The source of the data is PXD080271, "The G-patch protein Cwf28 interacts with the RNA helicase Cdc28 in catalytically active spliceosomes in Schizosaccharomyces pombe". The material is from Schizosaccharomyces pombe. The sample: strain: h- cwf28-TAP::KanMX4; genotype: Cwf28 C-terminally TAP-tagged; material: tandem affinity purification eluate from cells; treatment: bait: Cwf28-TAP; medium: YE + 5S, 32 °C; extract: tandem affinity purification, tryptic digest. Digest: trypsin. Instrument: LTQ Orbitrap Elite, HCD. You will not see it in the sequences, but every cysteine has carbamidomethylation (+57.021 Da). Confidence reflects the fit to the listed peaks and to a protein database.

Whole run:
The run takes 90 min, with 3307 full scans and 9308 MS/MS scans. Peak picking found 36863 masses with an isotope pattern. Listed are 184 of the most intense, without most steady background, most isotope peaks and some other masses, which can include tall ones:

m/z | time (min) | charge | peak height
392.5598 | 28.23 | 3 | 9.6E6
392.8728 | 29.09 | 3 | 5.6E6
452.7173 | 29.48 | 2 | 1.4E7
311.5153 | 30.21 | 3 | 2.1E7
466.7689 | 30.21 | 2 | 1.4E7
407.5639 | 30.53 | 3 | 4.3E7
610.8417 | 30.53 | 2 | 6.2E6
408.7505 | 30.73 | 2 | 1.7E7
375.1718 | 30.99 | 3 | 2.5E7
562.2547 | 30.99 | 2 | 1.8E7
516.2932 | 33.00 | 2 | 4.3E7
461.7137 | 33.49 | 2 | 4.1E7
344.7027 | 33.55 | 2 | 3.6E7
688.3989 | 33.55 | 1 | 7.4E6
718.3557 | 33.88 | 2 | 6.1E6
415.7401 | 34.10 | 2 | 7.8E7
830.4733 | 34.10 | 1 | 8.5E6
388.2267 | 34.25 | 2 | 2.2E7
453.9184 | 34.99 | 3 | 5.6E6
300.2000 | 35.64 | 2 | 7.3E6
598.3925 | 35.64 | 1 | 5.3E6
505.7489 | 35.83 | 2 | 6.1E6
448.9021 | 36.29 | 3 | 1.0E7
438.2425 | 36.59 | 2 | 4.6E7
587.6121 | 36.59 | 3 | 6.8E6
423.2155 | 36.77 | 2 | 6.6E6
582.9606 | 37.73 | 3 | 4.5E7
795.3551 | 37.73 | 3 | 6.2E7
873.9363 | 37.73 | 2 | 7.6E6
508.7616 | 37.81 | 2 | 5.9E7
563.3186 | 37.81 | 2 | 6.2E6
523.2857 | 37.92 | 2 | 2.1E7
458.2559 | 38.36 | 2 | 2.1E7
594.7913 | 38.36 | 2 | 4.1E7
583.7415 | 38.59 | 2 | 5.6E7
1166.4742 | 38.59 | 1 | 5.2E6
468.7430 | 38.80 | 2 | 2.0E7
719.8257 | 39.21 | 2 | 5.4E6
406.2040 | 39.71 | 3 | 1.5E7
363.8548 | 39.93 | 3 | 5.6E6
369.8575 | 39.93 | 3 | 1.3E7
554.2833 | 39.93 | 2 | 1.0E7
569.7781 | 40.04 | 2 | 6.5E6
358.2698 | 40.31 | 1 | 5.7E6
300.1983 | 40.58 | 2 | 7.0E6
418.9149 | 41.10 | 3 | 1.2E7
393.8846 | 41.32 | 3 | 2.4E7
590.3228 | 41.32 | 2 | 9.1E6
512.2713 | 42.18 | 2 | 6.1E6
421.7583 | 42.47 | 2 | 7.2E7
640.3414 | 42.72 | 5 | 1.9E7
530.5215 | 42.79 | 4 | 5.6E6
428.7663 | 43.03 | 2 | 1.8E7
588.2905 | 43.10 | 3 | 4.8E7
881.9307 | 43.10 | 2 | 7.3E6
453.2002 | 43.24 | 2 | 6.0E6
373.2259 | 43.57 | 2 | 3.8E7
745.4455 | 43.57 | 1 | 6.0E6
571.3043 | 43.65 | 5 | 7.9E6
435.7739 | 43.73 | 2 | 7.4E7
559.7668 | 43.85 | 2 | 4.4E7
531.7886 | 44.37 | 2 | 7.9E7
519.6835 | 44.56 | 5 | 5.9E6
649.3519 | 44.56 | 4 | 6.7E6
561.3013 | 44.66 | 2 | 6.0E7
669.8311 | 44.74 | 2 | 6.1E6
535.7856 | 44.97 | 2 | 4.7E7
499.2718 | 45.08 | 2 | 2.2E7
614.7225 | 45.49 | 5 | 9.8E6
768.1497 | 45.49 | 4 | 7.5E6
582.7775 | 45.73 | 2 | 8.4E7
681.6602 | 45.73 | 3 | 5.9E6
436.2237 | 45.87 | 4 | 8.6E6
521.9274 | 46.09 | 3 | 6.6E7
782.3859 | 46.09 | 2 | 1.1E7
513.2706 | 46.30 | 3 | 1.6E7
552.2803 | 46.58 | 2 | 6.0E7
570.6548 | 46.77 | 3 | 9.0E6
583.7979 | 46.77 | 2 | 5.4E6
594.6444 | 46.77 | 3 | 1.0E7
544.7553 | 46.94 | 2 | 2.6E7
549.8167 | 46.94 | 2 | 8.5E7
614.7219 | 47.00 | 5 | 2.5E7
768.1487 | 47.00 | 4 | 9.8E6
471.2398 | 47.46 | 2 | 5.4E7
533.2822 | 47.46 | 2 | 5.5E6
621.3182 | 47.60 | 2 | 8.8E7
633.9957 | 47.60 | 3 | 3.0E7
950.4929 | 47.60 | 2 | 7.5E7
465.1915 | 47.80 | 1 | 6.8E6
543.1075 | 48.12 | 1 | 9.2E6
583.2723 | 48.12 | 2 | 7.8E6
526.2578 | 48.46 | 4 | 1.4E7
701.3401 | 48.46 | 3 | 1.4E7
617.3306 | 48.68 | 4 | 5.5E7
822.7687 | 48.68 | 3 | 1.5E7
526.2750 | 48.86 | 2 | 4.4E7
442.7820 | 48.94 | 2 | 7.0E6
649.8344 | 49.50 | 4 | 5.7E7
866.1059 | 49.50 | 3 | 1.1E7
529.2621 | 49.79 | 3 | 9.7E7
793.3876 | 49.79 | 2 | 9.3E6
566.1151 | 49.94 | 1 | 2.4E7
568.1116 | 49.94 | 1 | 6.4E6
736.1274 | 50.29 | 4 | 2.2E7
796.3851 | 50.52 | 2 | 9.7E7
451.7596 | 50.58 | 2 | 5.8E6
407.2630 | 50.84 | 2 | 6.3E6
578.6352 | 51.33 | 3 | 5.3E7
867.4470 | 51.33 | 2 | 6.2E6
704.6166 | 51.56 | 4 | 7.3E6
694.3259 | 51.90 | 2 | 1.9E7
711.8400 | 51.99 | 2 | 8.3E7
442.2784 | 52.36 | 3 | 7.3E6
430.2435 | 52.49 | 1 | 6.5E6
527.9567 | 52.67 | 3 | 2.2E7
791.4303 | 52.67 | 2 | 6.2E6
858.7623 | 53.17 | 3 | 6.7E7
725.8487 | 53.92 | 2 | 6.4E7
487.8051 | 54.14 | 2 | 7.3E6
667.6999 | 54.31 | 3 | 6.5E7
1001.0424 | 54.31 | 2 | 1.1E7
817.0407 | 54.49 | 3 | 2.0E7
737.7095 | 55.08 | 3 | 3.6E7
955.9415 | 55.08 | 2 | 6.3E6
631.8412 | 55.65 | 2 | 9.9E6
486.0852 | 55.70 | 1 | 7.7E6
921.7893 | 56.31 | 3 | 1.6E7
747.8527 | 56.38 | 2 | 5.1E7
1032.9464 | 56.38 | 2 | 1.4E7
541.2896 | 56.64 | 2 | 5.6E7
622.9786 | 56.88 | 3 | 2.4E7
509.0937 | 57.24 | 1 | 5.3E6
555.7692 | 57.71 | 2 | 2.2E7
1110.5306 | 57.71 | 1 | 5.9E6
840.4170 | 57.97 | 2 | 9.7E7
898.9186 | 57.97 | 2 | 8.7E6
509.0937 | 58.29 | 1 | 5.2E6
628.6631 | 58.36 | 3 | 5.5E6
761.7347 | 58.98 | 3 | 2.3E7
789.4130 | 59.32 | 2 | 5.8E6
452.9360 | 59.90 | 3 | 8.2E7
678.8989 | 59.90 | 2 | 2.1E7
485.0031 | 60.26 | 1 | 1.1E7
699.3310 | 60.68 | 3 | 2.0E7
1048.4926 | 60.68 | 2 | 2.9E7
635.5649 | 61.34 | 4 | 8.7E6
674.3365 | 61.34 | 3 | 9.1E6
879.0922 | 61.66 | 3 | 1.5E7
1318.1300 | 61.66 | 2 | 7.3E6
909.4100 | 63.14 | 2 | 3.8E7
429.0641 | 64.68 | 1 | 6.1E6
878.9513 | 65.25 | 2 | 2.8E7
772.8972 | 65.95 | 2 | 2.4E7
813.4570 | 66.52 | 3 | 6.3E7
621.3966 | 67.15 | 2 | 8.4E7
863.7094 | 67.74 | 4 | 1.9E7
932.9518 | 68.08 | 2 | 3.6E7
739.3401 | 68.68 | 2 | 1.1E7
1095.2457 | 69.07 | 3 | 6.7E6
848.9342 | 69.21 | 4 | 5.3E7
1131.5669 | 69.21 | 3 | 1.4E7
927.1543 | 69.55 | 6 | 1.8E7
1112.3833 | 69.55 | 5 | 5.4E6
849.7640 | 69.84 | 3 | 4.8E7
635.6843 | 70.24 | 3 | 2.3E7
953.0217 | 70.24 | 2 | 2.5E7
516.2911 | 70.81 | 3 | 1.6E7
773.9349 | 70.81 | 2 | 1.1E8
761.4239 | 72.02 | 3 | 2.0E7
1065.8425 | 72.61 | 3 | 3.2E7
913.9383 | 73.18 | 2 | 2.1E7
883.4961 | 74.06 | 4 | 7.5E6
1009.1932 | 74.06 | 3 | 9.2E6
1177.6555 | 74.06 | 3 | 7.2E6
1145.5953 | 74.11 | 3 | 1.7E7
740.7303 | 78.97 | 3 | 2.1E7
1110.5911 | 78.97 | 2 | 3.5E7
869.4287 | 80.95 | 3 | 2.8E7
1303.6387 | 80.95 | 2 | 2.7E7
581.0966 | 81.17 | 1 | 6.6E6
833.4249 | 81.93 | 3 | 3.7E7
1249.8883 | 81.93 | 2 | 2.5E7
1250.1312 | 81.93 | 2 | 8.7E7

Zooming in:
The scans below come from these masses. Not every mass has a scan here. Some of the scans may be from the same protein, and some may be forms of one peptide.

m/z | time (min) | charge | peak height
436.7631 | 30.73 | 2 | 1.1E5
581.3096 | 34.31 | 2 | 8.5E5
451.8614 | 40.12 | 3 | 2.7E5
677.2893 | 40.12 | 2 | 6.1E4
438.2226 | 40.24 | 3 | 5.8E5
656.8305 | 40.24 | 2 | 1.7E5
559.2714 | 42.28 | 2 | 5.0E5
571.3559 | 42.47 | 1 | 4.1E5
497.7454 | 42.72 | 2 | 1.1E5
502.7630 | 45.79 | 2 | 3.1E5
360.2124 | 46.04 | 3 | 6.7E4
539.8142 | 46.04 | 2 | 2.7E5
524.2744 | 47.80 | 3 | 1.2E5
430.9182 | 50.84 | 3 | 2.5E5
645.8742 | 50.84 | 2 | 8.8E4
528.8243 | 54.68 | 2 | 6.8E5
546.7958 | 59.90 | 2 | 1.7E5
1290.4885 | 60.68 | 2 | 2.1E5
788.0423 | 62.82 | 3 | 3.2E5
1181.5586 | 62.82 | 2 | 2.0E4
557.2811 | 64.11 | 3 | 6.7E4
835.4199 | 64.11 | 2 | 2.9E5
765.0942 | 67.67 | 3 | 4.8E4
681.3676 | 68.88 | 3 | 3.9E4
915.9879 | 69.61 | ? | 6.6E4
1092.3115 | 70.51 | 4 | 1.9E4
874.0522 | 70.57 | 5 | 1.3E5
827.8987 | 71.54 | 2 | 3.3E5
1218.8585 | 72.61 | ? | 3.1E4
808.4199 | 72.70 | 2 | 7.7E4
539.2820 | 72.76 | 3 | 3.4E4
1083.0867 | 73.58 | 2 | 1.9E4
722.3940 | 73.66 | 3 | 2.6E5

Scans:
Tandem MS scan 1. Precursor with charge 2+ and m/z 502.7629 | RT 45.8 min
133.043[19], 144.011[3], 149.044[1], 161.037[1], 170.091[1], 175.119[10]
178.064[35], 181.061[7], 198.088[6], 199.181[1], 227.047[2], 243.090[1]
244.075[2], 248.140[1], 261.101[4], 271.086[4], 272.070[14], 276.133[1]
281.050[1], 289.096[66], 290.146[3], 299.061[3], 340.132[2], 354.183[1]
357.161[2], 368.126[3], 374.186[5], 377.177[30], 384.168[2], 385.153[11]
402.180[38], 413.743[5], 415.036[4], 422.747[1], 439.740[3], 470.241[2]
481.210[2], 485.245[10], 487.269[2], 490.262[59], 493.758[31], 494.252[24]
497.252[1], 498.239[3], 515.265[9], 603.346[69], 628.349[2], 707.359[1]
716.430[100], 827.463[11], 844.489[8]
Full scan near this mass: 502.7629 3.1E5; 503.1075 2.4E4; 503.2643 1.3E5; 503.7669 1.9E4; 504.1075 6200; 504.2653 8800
Peak assignments:
y1 175.119
y2 290.146
y3 377.177
y4 490.262
y5 603.346
y6 716.430
y7 844.489
y7²⁺ 422.747
b2 289.096
b3 402.180
b4 515.265
b5 628.349
y7-NH3 827.463
y7-H2O²⁺ 413.743
b2-H2O 271.086
b2-NH3 272.070
b3-H2O 384.168
b3-NH3 385.153
b4-H2O 497.252
b4-NH3 498.239
a1 133.043
a2 261.101
a3 374.186
a4 487.269
prec-H2O²⁺ 493.758
prec-NH3²⁺ 494.252
Candidate sequences: {"CQLLLSDR": 0.99}
Protein: Pre-mRNA-splicing factor spp42 (spp42, O14187)

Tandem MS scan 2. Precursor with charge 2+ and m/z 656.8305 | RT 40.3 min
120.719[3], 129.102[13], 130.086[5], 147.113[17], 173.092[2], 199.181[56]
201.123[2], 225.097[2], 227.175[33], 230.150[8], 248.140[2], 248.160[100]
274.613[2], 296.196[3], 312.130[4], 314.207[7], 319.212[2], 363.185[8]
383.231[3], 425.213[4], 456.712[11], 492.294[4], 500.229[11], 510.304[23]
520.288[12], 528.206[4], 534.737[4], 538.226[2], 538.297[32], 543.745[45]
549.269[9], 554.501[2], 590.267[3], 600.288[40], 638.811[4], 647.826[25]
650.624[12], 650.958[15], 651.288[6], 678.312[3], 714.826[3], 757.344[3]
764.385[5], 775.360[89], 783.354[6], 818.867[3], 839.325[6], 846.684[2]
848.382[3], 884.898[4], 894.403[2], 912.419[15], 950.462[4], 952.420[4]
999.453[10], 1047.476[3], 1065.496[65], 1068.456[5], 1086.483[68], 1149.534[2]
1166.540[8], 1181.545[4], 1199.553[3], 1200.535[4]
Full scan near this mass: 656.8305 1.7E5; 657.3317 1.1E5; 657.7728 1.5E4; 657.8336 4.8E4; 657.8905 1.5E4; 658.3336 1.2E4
Peak assignments:
y1 147.113
y2 248.160
y3 363.185
y4 549.269
y5 678.312
y6 775.360
y7 912.419
y7²⁺ 456.712
y8 999.453
y8²⁺ 500.229
y9 1086.483
y9²⁺ 543.745
y10²⁺ 600.288
b2 227.175
b3 314.207
b5 538.297
b7 764.385
b8 950.462
b9 1065.496
b10 1166.540
y1-H2O 129.102
y1-NH3 130.086
y2-H2O 230.150
y6-H2O 757.344
y7-H2O 894.403
y9-H2O²⁺ 534.737
b3-H2O 296.196
b4-H2O 383.231
b5-H2O 520.288
a2 199.181
a5 510.304
prec-H2O²⁺ 647.826
LS internal 201.123
SH internal 225.097
SSH internal 312.130
LSSH internal 425.213
PEWD internal 528.206
Candidate sequences: {"ILSSHPEWDTK": 0.99}
Protein: Pre-mRNA-splicing factor spp42 (spp42, O14187)

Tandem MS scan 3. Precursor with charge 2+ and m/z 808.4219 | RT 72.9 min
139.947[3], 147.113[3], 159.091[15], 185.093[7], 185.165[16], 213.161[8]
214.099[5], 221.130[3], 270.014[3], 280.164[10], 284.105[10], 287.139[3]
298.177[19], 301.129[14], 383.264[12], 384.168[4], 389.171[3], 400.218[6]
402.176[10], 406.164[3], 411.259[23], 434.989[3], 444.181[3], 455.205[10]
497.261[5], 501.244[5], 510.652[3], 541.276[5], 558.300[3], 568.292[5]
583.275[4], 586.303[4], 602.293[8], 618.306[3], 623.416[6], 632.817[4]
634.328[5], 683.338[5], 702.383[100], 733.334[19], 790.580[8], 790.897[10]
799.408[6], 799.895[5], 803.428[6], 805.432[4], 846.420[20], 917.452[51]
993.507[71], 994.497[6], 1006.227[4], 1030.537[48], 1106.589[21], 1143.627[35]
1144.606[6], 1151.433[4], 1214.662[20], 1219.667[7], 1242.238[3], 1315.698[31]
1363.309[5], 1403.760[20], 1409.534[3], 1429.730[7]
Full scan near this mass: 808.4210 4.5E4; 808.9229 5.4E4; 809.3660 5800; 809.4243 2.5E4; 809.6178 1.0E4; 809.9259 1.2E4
Peak assignments:
y3 501.244
y4 602.293
y5 733.334
y6 846.420
y7 917.452
y8 1030.537
y9 1143.627
y10 1214.662
y11 1315.698
y12 1429.730
b2 301.129
b3 402.176
b5 586.303
b2-NH3 284.105
b3-H2O 384.168
b4-H2O 455.205
b5-H2O 568.292
a5 558.300
prec-H2O²⁺ 799.408
prec-NH3²⁺ 799.895
NTAL internal 400.218
immonium W 159.091
Candidate sequences: {"WNTALIALMTYYR": 0.99}
Protein: Pre-mRNA-splicing factor spp42 (spp42, O14187)

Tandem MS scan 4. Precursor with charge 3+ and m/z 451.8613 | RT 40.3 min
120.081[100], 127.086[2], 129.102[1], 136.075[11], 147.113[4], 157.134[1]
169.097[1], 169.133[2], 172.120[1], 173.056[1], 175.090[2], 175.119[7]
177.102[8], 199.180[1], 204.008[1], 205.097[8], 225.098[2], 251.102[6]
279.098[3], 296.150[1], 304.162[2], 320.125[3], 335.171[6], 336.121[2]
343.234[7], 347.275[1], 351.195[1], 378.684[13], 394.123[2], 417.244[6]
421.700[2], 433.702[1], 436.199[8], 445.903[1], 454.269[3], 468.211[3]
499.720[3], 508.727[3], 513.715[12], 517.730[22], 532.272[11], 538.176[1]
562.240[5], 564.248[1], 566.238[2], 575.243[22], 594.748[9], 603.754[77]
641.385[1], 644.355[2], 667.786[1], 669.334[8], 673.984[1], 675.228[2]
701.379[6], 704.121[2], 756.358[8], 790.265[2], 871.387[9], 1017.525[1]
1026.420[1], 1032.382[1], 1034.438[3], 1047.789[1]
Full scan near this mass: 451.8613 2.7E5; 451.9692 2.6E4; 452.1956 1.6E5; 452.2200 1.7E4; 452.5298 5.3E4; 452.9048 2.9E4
Peak assignments:
y1 175.119
y2 304.162
y3 417.244
y4 532.272
y5 669.334
y5²⁺ 335.171
y6 756.358
y6²⁺ 378.684
y7 871.387
y7²⁺ 436.199
y8²⁺ 517.730
y9²⁺ 575.243
y10²⁺ 603.754
b2 205.097
b3 320.125
y8-H2O²⁺ 508.727
y9-H2O²⁺ 566.238
y10-H2O²⁺ 594.748
a2 177.102
GD internal 173.056
SH internal 225.098
DY-CO internal 251.102
DY internal 279.098
GDY internal 336.121
DYD internal 394.123
immonium F 120.081
immonium Y 136.075
Candidate sequences: {"FGDYDSHDIER": 0.99}
Protein: Pre-mRNA-splicing factor spp42 (spp42, O14187)

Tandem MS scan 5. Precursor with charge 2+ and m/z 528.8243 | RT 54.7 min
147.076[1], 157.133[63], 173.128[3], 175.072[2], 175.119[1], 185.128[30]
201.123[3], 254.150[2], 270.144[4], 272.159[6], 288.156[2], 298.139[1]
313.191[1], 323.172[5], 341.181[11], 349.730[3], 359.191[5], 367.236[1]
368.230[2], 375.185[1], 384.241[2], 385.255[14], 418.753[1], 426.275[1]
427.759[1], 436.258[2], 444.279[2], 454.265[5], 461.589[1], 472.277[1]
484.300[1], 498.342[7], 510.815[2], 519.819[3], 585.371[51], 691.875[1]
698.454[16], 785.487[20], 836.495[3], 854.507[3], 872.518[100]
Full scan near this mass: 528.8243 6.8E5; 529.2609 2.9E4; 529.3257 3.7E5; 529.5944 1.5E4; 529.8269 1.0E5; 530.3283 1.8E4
Peak assignments:
y1 175.119
y3 385.255
y4 498.342
y5 585.371
y6 698.454
y6²⁺ 349.730
y7 785.487
y8 872.518
b2 185.128
b3 272.159
b4 359.191
b5 472.277
y3-NH3 368.230
y7-H2O²⁺ 384.241
y8-H2O 854.507
y8-H2O²⁺ 427.759
y9-H2O²⁺ 484.300
b3-H2O 254.150
b4-H2O 341.181
b5-H2O 454.265
a2 157.133
a5 444.279
prec-H2O²⁺ 519.819
SS-CO internal 147.076
IS-CO internal 173.128
SS internal 175.072
IS internal 201.123
ISS-H2O internal 270.144
ISS internal 288.156
SSIS internal 375.185
Candidate sequences: {"AISSISLPLR": 0.99}
Protein: Pre-mRNA-splicing factor spp42 (spp42, O14187)

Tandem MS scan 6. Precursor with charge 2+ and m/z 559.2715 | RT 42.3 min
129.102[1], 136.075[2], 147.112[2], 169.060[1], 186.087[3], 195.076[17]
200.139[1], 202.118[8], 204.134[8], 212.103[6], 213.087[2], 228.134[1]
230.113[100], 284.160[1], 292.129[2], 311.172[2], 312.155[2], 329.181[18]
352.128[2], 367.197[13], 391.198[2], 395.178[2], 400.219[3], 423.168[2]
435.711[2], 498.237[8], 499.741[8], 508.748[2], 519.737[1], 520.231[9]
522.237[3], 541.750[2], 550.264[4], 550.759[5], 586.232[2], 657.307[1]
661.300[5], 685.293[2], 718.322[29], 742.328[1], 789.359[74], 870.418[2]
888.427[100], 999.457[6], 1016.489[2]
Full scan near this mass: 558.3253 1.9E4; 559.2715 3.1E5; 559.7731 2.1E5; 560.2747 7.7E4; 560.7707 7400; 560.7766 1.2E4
Peak assignments:
y1 147.112
y2 204.134
y3 367.197
y4 498.237
y5 661.300
y6 718.322
y7 789.359
y8 888.427
y9 1016.489
y9²⁺ 508.748
b2 230.113
b3 329.181
b4 400.219
y1-H2O 129.102
y9-NH3 999.457
b2-H2O 212.103
b2-NH3 213.087
b3-H2O 311.172
b3-NH3 312.155
a2 202.118
prec-H2O²⁺ 550.264
prec-NH3²⁺ 550.759
QV-CO internal 200.139
QV internal 228.134
AGY internal 292.129
VAGY internal 391.198
AGYM internal 423.168
immonium Y 136.075
Candidate sequences: {"TQVAGYMYGK": 0.99}
Protein: Pre-mRNA-splicing factor spp42 (spp42, O14187)

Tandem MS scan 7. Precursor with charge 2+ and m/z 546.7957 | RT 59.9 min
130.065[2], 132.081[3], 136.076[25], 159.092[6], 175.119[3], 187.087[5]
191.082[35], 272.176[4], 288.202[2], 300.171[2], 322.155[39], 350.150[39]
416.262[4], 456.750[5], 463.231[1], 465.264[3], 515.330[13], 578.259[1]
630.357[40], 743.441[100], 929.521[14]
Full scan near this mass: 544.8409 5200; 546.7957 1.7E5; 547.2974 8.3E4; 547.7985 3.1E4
Peak assignments:
y1 175.119
y2 288.202
y3 416.262
y4 515.330
y5 630.357
y6 743.441
y7 929.521
y7²⁺ 465.264
b2 350.150
b3 463.231
b4 578.259
y7-NH3²⁺ 456.750
a2 322.155
WI-CO internal 272.176
WI internal 300.171
immonium Y 136.076
immonium W 159.092
Candidate sequences: {"YWIDVQLR": 0.99}
Protein: Pre-mRNA-splicing factor spp42 (spp42, O14187)

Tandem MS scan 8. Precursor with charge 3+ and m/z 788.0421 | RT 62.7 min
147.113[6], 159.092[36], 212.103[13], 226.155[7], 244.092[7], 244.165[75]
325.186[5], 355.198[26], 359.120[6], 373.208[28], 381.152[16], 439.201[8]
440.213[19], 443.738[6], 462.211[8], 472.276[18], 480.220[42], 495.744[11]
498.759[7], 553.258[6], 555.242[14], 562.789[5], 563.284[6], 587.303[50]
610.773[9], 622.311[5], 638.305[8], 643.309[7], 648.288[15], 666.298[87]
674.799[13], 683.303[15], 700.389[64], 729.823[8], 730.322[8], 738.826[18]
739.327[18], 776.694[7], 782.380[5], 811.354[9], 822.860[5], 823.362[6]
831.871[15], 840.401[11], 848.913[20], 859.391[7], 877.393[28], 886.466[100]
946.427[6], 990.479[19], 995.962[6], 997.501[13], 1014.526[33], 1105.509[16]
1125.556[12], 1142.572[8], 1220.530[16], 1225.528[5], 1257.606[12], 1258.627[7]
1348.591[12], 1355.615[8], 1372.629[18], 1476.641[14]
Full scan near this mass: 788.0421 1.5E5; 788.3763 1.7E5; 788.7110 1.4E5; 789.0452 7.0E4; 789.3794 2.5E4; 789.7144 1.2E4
Peak assignments:
y1 147.113
y2 244.165
y3 373.208
y4 472.276
y5 587.303
y6 700.389
y7 886.466
y7²⁺ 443.738
y8 1014.526
y9 1142.572
y10 1257.606
y11 1372.629
y14²⁺ 848.913
b2 244.092
b3 381.152
b4 480.220
b5 666.298
b7 877.393
b7²⁺ 439.201
b8 990.479
b8²⁺ 495.744
b9 1105.509
b9²⁺ 553.258
b10 1220.530
b10²⁺ 610.773
b11 1348.591
b11²⁺ 674.799
b12 1476.641
b12²⁺ 738.826
b13²⁺ 831.871
y2-H2O 226.155
y3-H2O 355.198
y8-NH3 997.501
y8-H2O²⁺ 498.759
y9-NH3 1125.556
y9-H2O²⁺ 562.789
y9-NH3²⁺ 563.284
y11-NH3 1355.615
y14-NH3²⁺ 840.401
b4-H2O 462.211
b5-H2O 648.288
b7-H2O 859.391
b12-H2O²⁺ 729.823
b12-NH3²⁺ 730.322
b13-H2O²⁺ 822.860
b13-NH3²⁺ 823.362
a5 638.305
PN internal 212.103
PNL internal 325.186
DDQ internal 359.120
PNLD internal 440.213
PNLDD internal 555.242
PNLDDQ internal 683.303
immonium W 159.092
b12²⁺ 13C 739.327
Candidate sequences: {"ENHVWPNLDDQQWLDVEPK": 0.99}
Protein: Pre-mRNA-splicing factor spp42 (spp42, O14187)

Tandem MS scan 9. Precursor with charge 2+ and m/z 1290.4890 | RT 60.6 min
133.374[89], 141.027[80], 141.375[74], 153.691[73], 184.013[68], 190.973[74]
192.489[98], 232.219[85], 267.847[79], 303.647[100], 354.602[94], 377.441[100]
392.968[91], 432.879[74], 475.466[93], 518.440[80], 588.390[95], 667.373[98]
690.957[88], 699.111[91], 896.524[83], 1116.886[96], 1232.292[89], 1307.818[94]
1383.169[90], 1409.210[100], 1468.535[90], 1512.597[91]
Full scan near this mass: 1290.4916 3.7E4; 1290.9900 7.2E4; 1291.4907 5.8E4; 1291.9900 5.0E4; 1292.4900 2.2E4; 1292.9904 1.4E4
Peak assignments: none made
Candidate sequences: no reliable match

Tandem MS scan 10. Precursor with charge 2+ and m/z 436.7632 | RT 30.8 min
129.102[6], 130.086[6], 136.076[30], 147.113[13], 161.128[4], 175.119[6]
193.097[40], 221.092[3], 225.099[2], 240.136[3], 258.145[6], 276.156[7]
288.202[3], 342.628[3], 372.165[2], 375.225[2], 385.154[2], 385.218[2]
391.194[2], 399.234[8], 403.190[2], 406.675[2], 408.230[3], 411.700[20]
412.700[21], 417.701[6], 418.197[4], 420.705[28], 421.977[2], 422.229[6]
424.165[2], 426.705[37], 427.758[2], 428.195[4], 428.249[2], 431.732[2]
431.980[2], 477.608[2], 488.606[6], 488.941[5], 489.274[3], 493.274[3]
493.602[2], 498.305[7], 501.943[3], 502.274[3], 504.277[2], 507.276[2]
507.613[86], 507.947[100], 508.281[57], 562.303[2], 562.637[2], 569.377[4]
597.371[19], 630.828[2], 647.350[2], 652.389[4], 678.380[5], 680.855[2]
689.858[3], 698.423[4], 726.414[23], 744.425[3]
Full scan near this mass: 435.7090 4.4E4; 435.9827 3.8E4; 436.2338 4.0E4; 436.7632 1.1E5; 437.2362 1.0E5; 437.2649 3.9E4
Peak assignments:
y1 147.113
y2 276.156
y3 375.225
b3 385.218
b4 498.305
b5 597.371
b6 726.414
y1-H2O 129.102
y1-NH3 130.086
y2-H2O 258.145
a5 569.377
a6 698.423
prec-H2O²⁺ 427.758
prec-NH3²⁺ 428.249
Candidate sequences: {"RVEIVEK": 0.50}

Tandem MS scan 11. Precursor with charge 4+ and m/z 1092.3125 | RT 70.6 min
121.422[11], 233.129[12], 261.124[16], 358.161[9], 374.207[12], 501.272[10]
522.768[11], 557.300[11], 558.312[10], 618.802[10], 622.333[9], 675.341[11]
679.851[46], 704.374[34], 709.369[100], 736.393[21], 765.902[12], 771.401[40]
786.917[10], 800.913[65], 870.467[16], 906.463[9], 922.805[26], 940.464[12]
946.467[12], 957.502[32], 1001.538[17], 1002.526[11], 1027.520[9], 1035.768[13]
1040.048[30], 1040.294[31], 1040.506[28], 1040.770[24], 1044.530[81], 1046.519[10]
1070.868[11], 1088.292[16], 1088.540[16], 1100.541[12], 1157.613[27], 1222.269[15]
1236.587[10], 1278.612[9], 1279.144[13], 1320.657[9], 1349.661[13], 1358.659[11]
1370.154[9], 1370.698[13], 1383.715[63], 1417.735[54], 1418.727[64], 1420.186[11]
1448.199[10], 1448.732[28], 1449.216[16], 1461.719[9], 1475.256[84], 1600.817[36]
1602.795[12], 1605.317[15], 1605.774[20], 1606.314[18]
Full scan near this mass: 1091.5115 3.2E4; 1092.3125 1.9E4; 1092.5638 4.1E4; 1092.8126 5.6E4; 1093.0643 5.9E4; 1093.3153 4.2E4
Peak assignments:
y5 557.300
y7 771.401
y8 870.467
y9 957.502
y10 1044.530
y10²⁺ 522.768
y11 1157.613
y12 1320.657
y13 1417.735
y13²⁺ 709.369
y14²⁺ 765.902
y20²⁺ 1100.541
y25²⁺ 1383.715
y25³⁺ 922.805
b6 704.374
b9 1001.538
b9²⁺ 501.272
b11²⁺ 622.333
b12²⁺ 679.851
b13²⁺ 736.393
b14 1600.817
b14²⁺ 800.913
b18²⁺ 1027.520
b25²⁺ 1418.727
b26²⁺ 1475.256
b28²⁺ 1605.317
y9-NH3 940.464
b5-H2O 558.312
PY-CO internal 233.129
PY internal 261.124
LED internal 358.161
LPY internal 374.207
Candidate sequences: {"LPHDLQPSILEDLEPLGWIHTQSSELPYLSSVDVTTHAK": 0.90}
Protein: Pre-mRNA-splicing factor spp42 (spp42, O14187)

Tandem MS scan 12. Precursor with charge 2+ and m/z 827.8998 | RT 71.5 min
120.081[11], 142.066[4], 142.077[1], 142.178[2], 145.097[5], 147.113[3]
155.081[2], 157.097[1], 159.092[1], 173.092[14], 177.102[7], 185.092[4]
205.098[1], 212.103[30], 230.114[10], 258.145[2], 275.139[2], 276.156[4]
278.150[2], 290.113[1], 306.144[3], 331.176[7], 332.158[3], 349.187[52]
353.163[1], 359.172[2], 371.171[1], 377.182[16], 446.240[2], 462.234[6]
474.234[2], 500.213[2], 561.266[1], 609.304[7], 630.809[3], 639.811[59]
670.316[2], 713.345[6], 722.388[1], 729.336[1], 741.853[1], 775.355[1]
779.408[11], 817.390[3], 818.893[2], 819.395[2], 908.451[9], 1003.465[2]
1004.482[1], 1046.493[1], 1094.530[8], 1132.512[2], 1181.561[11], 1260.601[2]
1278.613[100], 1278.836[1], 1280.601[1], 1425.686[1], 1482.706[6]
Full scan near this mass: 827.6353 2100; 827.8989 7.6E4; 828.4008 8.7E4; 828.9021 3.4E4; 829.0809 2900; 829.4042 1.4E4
Peak assignments:
y1 147.113
y2 276.156
y3 462.234
y4 609.304
y5 722.388
y6 779.408
y7 908.451
y8 1094.530
y9 1181.561
y10 1278.613
y10²⁺ 639.811
y11 1425.686
y11²⁺ 713.345
y12 1482.706
y12²⁺ 741.853
b2 173.092
b3 230.114
b4 377.182
b5 474.234
b6 561.266
b10 1046.493
y2-H2O 258.145
y10-H2O 1260.601
y10-H2O²⁺ 630.809
b2-H2O 155.081
b3-H2O 212.103
b4-H2O 359.172
b7-H2O 729.336
a2 145.097
a4 349.187
a5 446.240
prec-H2O²⁺ 818.893
PS-CO internal 157.097
GF-CO internal 177.102
PS internal 185.092
GF internal 205.098
TGF internal 306.144
FPS internal 332.158
PSW-H2O internal 353.163
PSW internal 371.171
PSWE internal 500.213
PSWEGL internal 670.316
immonium F 120.081
immonium W 159.092
prec-H2O²⁺ 13C 819.395
Candidate sequences: {"ATGFPSWEGLFWEK": 0.99}
Protein: Pre-mRNA-splicing factor spp42 (spp42, O14187)

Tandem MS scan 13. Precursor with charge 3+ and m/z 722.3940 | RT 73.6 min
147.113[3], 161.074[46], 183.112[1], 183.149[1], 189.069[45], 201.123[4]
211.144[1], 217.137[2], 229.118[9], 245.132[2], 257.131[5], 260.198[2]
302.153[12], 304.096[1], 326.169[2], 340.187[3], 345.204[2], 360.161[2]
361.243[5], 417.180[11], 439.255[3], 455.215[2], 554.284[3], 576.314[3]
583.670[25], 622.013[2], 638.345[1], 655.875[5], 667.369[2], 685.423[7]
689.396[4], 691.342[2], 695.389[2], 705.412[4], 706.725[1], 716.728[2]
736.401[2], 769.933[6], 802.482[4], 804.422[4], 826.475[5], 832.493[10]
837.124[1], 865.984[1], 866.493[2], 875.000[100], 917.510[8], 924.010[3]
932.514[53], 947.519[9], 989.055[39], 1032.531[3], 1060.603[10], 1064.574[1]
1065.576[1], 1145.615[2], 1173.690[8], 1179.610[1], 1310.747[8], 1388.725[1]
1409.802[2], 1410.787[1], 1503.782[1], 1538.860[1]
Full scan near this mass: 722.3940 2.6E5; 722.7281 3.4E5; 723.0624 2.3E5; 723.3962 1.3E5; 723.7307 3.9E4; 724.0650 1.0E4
Peak assignments:
y1 147.113
y2 260.198
y3 361.243
y6 685.423
y7 832.493
y8 947.519
y9 1060.603
y10 1173.690
y11 1310.747
y11²⁺ 655.875
y12 1409.802
y12²⁺ 705.412
y13 1538.860
y13²⁺ 769.933
y14²⁺ 826.475
y15²⁺ 875.000
y16²⁺ 932.514
y16³⁺ 622.013
y17²⁺ 989.055
b2 189.069
b3 302.153
b4 417.180
y15-NH3²⁺ 866.493
a2 161.074
PL-CO internal 183.149
LD-CO internal 201.123
PL internal 211.144
ML-CO internal 217.137
LD internal 229.118
ML internal 245.132
LDP internal 326.169
PLE internal 340.187
MLD internal 360.161
LDPL internal 439.255
DPLE internal 455.215
PLEVH internal 576.314
PLEVHL internal 689.396
Candidate sequences: {"GMLDPLEVHLLDFPNITIK": 0.99}
Protein: Pre-mRNA-splicing factor spp42 (spp42, O14187)

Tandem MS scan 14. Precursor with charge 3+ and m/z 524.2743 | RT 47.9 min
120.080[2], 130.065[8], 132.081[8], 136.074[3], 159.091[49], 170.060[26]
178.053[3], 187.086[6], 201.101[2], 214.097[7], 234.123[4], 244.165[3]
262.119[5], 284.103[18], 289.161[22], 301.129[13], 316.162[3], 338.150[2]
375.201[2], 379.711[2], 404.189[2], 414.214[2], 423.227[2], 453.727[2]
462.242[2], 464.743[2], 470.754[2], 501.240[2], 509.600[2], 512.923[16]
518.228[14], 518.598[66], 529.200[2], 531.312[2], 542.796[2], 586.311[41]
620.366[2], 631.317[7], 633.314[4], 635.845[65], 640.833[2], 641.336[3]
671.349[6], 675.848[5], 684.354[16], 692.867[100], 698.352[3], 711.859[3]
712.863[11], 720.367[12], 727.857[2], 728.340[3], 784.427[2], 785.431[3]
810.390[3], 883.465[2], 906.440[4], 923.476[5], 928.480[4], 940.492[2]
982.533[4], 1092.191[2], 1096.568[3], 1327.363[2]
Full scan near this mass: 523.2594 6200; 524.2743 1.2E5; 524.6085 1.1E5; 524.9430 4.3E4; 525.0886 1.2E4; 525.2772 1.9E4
Peak assignments:
y2 289.161
y3 404.189
y4 518.228
y5 631.317
y5²⁺ 316.162
y8 928.480
y8²⁺ 464.743
y9²⁺ 542.796
y10²⁺ 586.311
y11²⁺ 635.845
y12²⁺ 692.867
b2 301.129
b7²⁺ 414.214
b8 940.492
b8²⁺ 470.754
y12-NH3²⁺ 684.354
b2-NH3 284.103
b7-NH3 810.390
b8-NH3 923.476
b8-NH3²⁺ 462.242
b11-NH3²⁺ 633.314
prec-NH3³⁺ 518.598
immonium W 159.091
Candidate sequences: {"WNVSRPSLLNDNR": 0.99}
Protein: Pre-mRNA-splicing factor spp42 (spp42, O14187)

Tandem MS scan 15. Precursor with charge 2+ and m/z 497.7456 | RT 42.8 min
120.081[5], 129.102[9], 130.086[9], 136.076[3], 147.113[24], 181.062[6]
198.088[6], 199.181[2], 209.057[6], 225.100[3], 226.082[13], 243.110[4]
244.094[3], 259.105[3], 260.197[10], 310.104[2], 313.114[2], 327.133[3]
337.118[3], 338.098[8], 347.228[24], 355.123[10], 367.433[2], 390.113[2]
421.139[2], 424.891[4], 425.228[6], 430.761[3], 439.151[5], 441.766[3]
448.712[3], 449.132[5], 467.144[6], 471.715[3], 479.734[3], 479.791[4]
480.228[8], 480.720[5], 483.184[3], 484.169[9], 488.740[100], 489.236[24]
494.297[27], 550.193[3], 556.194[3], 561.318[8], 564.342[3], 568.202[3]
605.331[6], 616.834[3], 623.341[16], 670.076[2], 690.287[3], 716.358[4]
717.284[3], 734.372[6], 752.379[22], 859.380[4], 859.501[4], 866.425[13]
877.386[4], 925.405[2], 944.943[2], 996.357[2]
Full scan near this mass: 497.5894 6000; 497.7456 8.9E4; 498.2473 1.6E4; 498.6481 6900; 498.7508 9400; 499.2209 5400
Peak assignments:
y1 147.113
y2 260.197
y3 347.228
y4 494.297
y5 623.341
y6 752.379
y7 866.425
b2 243.110
y1-H2O 129.102
y1-NH3 130.086
y5-H2O 605.331
y6-H2O 734.372
b2-H2O 225.100
b2-NH3 226.082
b3-NH3 355.123
b4-H2O 483.184
b4-NH3 484.169
b6-H2O 717.284
prec-H2O²⁺ 488.740
prec-NH3²⁺ 489.236
NE internal 244.094
immonium F 120.081
Candidate sequences: {"QNEEFSLK": 0.99}
Protein: Pre-mRNA-splicing factor spp42 (spp42, O14187)

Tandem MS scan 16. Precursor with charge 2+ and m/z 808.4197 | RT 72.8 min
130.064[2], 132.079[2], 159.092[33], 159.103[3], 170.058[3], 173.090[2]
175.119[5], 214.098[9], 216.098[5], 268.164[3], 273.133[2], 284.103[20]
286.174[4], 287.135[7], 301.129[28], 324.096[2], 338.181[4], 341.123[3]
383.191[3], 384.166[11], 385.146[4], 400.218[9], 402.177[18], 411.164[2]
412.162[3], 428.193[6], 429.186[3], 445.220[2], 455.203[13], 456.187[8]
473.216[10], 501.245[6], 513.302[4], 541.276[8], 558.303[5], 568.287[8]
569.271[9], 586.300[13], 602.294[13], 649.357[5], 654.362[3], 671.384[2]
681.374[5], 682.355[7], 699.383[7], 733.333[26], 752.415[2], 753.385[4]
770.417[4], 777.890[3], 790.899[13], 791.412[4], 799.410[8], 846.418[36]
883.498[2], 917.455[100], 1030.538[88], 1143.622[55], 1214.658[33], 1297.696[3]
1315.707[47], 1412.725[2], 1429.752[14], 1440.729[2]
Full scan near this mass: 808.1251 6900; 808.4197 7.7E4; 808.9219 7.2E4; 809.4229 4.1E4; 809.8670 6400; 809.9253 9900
The same precursor as scan 3 and at about the same time. Shared peaks include that scan's y5, y6, y7, y8, y9, y10, y11 and y12.
Peak assignments:
y1 175.119
y2 338.181
y3 501.245
y4 602.294
y5 733.333
y6 846.418
y7 917.455
y8 1030.538
y9 1143.622
y10 1214.658
y11 1315.707
y12 1429.752
b2 301.129
b3 402.177
b4 473.216
b5 586.300
b6 699.383
b7 770.417
b8 883.498
y11-H2O 1297.696
y11-H2O²⁺ 649.357
y12-NH3 1412.725
b2-NH3 284.103
b3-H2O 384.166
b3-NH3 385.146
b4-H2O 455.203
b4-NH3 456.187
b5-H2O 568.287
b5-NH3 569.271
b6-H2O 681.374
b6-NH3 682.355
b7-H2O 752.415
a2 273.133
a4 445.220
a5 558.303
a6 671.384
prec-H2O²⁺ 799.410
NT internal 216.098
TAL-H2O internal 268.164
TAL internal 286.174
NTA internal 287.135
NTAL internal 400.218
immonium W 159.092
Candidate sequences: {"WNTALIALMTYYR": 0.99}
Protein: Pre-mRNA-splicing factor spp42 (spp42, O14187)

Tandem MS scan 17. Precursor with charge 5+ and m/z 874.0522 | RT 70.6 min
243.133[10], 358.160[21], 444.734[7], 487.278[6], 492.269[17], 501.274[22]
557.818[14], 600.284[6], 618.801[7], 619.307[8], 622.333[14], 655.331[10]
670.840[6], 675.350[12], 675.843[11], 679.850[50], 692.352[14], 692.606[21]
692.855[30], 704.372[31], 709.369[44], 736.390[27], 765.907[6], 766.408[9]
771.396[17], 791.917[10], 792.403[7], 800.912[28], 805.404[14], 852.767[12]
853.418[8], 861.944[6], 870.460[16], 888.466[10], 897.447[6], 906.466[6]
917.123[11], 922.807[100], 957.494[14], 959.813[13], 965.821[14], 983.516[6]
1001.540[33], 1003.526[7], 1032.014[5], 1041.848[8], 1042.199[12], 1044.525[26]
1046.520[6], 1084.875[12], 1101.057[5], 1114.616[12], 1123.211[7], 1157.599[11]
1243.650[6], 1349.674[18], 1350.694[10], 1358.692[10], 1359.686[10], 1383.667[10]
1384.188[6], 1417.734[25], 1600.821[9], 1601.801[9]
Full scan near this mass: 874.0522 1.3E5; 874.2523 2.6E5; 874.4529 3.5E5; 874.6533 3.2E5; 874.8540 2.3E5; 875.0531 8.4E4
The same neutral mass as scan 11, in a different charge state and at about the same time. Shared peaks include that scan's y8, y9, y10, y11, y13, y13²⁺, y14²⁺ and y25³⁺.
Peak assignments:
y7 771.396
y8 870.460
y9 957.494
y10 1044.525
y11 1157.599
y13 1417.734
y13²⁺ 709.369
y14²⁺ 765.907
y19²⁺ 1032.014
y23³⁺ 852.767
y25³⁺ 922.807
y26³⁺ 965.821
y27³⁺ 1003.526
y28³⁺ 1041.848
y29³⁺ 1084.875
b6 704.372
b8 888.466
b8²⁺ 444.734
b9 1001.540
b9²⁺ 501.274
b10 1114.616
b10²⁺ 557.818
b11 1243.650
b11²⁺ 622.333
b12 1358.692
b12²⁺ 679.850
b13²⁺ 736.390
b14 1600.821
b14²⁺ 800.912
b9-H2O 983.516
b9-H2O²⁺ 492.269
b12-H2O²⁺ 670.840
b14-H2O²⁺ 791.917
b14-NH3²⁺ 792.403
LE internal 243.133
LED internal 358.160
PSILED internal 655.331
y14²⁺ 13C 766.408
b12 13C 1359.686
Candidate sequences: {"LPHDLQPSILEDLEPLGWIHTQSSELPYLSSVDVTTHAK": 0.90}
Protein: Pre-mRNA-splicing factor spp42 (spp42, O14187)

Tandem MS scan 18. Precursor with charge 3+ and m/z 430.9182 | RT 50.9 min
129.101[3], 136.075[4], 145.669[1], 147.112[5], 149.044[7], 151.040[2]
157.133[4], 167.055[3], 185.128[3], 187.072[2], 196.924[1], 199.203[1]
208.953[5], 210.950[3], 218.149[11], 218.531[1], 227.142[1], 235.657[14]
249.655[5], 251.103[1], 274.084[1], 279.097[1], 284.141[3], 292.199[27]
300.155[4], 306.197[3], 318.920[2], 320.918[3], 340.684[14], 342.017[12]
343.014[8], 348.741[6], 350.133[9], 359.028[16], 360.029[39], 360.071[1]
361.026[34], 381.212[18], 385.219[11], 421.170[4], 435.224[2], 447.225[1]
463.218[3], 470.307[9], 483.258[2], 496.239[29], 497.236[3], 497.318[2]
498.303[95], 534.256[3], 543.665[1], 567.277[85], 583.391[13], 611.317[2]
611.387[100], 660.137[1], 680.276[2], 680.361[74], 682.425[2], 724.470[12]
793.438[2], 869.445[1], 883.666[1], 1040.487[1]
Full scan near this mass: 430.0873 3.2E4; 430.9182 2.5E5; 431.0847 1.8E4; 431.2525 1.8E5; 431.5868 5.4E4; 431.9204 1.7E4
Peak assignments:
y1 147.112
y2 218.149
y3 381.212
y4 496.239
y5 567.277
y5²⁺ 284.141
y6 680.361
y6²⁺ 340.684
y7 793.438
b3 385.219
b4 498.303
b4²⁺ 249.655
b5 611.387
b5²⁺ 306.197
b6 724.470
y1-H2O 129.101
a4 470.307
a5 583.391
LA-CO internal 157.133
LA internal 185.128
AD internal 187.072
DY-CO internal 251.103
DY internal 279.097
LAD internal 300.155
ADY internal 350.133
ADYA internal 421.170
LADY internal 463.218
immonium Y 136.075
Candidate sequences: {"LRDLILADYAK": 0.99}
Protein: Pre-mRNA-splicing factor spp42 (spp42, O14187)

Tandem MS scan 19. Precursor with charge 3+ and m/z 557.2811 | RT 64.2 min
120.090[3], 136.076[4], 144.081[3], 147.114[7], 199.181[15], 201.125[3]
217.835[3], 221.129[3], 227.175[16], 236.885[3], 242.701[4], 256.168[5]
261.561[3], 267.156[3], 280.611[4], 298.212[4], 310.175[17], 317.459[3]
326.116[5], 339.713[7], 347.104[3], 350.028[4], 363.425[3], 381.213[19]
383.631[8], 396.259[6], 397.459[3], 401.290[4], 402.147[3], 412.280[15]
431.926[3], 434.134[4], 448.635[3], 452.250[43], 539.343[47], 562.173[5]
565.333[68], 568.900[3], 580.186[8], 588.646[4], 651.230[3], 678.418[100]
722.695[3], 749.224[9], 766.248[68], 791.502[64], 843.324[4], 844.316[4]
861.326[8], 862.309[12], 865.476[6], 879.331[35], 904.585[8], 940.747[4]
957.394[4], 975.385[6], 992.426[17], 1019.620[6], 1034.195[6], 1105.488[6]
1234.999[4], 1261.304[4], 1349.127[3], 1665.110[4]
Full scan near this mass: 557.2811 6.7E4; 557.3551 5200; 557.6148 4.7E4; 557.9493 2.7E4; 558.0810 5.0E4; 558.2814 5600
Peak assignments:
y1 147.114
y2 310.175
y3 381.213
y4 452.250
y5 565.333
y6 678.418
y6²⁺ 339.713
y7 791.502
y7²⁺ 396.259
y8 904.585
y9 1019.620
b5 580.186
b6 651.230
b7 766.248
b8 879.331
b9 992.426
b10 1105.488
b4-H2O 402.147
b5-H2O 562.173
b7-NH3 749.224
b8-H2O 861.326
b8-NH3 862.309
b9-NH3 975.385
IL-CO internal 199.181
IL internal 227.175
LAA internal 256.168
LLA internal 298.212
CAD internal 347.104
SCAD internal 434.134
immonium Y 136.076
Candidate sequences: {"MNSSCADILLLAAYK": 0.99}
Protein: Pre-mRNA-splicing factor spp42 (spp42, O14187)

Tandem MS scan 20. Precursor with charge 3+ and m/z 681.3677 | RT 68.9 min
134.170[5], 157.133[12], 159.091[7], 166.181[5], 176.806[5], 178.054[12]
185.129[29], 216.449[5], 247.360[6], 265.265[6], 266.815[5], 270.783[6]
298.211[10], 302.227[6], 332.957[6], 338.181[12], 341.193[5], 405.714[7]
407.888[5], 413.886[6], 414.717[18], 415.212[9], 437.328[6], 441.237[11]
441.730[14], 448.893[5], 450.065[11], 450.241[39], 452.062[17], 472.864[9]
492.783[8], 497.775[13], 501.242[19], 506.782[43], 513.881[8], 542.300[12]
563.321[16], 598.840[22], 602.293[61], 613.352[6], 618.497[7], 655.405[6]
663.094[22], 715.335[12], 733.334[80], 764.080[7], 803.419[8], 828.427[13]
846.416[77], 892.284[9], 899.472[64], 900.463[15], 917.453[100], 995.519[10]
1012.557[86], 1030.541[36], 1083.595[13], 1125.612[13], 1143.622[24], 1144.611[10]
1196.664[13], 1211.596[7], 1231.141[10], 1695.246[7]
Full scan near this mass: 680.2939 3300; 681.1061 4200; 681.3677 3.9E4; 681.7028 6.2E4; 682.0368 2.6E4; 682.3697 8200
Relative to scan 3, this peptide measures about 426.25 Da heavier. The peaks in common include that scan's y3, y4, y5, y6, y7, y8 and y9. Shifted by that mass: scan 3's b3 to 828.427 (b7 here), b5 to 1012.557 (b9 here).
Peak assignments:
y2 338.181
y3 501.242
y4 602.293
y5 733.334
y6 846.416
y7 917.453
y8 1030.541
y9 1143.622
b2 185.129
b5 613.352
b7 828.427
b7²⁺ 414.717
b8 899.472
b8²⁺ 450.241
b9 1012.557
b9²⁺ 506.782
b10²⁺ 563.321
b11 1196.664
b11²⁺ 598.840
y9-H2O 1125.612
b7-H2O²⁺ 405.714
b8-H2O²⁺ 441.237
b8-NH3²⁺ 441.730
b9-NH3 995.519
b9-H2O²⁺ 497.775
a2 157.133
ALI internal 298.211
immonium W 159.091
Candidate sequences: {"IANKWNTALIALMTYYR": 0.99}
Protein: Pre-mRNA-splicing factor spp42 (spp42, O14187)

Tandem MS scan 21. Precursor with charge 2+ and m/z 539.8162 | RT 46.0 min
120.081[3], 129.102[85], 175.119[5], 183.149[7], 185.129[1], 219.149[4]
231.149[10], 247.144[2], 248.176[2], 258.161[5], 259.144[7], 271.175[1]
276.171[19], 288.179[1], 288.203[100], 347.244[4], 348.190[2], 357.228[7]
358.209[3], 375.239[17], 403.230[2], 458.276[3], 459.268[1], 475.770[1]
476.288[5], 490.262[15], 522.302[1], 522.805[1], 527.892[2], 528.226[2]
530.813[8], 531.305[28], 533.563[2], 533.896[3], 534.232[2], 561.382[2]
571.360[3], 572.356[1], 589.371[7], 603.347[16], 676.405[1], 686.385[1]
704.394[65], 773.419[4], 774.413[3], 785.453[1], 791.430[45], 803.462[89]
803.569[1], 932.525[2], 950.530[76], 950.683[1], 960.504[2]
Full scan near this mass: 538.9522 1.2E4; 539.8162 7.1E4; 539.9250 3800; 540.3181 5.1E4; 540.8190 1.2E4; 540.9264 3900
Peak assignments:
y1 175.119
y2 288.203
y3 403.230
y4 490.262
y5 603.347
y6 704.394
y7 803.462
y8 950.530
y8²⁺ 475.770
b2 276.171
b3 375.239
b4 476.288
b5 589.371
b6 676.405
b7 791.430
y2-NH3 271.175
y6-H2O 686.385
y7-H2O 785.453
y8-H2O 932.525
b2-H2O 258.161
b2-NH3 259.144
b3-H2O 357.228
b3-NH3 358.209
b4-H2O 458.276
b5-H2O 571.360
b7-H2O 773.419
a2 248.176
a3 347.244
prec-H2O²⁺ 530.813
prec-NH3²⁺ 531.305
FV-CO internal 219.149
FV internal 247.144
FVT internal 348.190
immonium F 120.081
Candidate sequences: {"KFVTISDLR": 0.99}
Protein: Pre-mRNA-splicing factor spp42 (spp42, O14187)

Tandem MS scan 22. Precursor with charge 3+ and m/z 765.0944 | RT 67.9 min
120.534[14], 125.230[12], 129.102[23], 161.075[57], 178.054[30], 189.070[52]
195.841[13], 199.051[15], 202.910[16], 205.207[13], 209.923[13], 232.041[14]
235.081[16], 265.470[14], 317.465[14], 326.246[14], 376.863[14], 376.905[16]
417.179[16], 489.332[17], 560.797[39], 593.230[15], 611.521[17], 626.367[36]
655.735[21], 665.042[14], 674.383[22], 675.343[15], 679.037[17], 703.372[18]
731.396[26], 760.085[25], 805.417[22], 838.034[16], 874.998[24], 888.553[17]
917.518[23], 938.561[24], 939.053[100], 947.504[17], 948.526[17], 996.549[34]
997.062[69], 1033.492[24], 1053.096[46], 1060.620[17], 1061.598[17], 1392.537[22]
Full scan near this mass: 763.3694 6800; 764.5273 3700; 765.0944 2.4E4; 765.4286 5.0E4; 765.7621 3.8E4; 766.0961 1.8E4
Peak assignments: none made
Candidate sequences: unassigned

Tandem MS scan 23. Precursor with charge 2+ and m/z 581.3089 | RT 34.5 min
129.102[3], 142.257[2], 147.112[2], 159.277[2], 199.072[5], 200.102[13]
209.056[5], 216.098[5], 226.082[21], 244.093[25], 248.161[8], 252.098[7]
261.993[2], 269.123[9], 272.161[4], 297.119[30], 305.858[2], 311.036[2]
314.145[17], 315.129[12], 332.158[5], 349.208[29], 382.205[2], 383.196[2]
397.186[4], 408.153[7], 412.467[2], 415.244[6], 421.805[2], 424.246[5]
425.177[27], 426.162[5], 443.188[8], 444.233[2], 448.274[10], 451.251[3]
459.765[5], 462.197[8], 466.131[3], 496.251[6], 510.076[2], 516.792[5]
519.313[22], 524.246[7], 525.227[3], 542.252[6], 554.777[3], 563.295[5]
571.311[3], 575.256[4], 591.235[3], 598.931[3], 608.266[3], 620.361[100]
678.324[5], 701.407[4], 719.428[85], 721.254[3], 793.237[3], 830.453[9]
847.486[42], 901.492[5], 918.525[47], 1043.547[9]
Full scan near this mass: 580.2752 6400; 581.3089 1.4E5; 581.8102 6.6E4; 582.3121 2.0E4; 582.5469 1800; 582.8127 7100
Peak assignments:
y1 147.112
y2 248.161
y3 349.208
y4 448.274
y5 519.313
y6 620.361
y7 719.428
y8 847.486
y8²⁺ 424.246
y9 918.525
y9²⁺ 459.765
y10²⁺ 516.792
b2 244.093
b3 315.129
b4 443.188
b5 542.252
y1-H2O 129.102
y8-NH3 830.453
y8-H2O²⁺ 415.244
y9-NH3 901.492
y9-NH3²⁺ 451.251
b2-H2O 226.082
b3-H2O 297.119
b4-H2O 425.177
b4-NH3 426.162
b5-H2O 524.246
b5-NH3 525.227
a2 216.098
AQ internal 200.102
VTA internal 272.161
NAQ internal 314.145
Candidate sequences: {"ENAQVTAVTTK": 0.99}
Protein: Pre-mRNA-splicing factor spp42 (spp42, O14187)

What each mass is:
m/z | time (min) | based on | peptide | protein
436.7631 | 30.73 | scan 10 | RVEIVEK (only a guess) | -
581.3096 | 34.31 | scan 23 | ENAQVTAVTTK | spp42
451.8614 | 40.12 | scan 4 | FGDYDSHDIER | spp42
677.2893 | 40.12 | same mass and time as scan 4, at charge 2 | FGDYDSHDIER | spp42
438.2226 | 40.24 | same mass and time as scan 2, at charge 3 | ILSSHPEWDTK | spp42
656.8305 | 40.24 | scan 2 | ILSSHPEWDTK | spp42
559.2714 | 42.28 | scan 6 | TQVAGYMYGK | spp42
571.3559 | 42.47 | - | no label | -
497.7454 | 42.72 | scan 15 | QNEEFSLK | spp42
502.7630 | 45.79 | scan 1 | CQLLLSDR | spp42
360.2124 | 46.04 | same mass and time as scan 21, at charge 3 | KFVTISDLR | spp42
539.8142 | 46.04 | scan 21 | KFVTISDLR | spp42
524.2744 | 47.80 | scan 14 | WNVSRPSLLNDNR | spp42
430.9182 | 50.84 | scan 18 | LRDLILADYAK | spp42
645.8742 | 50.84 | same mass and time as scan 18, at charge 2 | LRDLILADYAK | spp42
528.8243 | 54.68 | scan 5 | AISSISLPLR | spp42
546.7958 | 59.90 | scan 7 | YWIDVQLR | spp42
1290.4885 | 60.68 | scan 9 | no label | -
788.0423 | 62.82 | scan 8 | ENHVWPNLDDQQWLDVEPK | spp42
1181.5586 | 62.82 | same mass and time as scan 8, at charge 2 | ENHVWPNLDDQQWLDVEPK | spp42
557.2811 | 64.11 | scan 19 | MNSSCADILLLAAYK | spp42
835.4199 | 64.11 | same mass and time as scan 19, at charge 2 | MNSSCADILLLAAYK | spp42
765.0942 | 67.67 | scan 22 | no label | -
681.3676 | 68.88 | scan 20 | IANKWNTALIALMTYYR | spp42
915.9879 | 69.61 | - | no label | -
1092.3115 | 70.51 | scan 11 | LPHDLQPSILEDLEPLGWIHTQSSELPYLSSVDVTTHAK | spp42
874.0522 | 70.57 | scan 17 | LPHDLQPSILEDLEPLGWIHTQSSELPYLSSVDVTTHAK | spp42
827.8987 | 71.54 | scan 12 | ATGFPSWEGLFWEK | spp42
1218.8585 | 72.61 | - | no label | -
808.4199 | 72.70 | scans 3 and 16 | WNTALIALMTYYR | spp42
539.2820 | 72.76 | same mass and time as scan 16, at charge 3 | WNTALIALMTYYR | spp42
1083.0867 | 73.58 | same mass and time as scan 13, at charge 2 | GMLDPLEVHLLDFPNITIK | spp42
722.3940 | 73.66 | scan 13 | GMLDPLEVHLLDFPNITIK | spp42

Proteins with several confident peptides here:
- Scans 1, 2, 3, 4, 5, 6, 7, 8, 11, 12, 13, 14, 15, 16, 17, 18, 19, 20, 21 and 23: 18 peptides of Pre-mRNA-splicing factor spp42 (spp42, O14187). These scans cover residues 1227-1234, 1283-1299, 1516-1529, 1646-1673, 1684-1702, 1891-1909, 1988-2017, 2059-2069, 2101-2110, 2138-2156, 2188-2237 and 2287-2294 of its 2363 residues.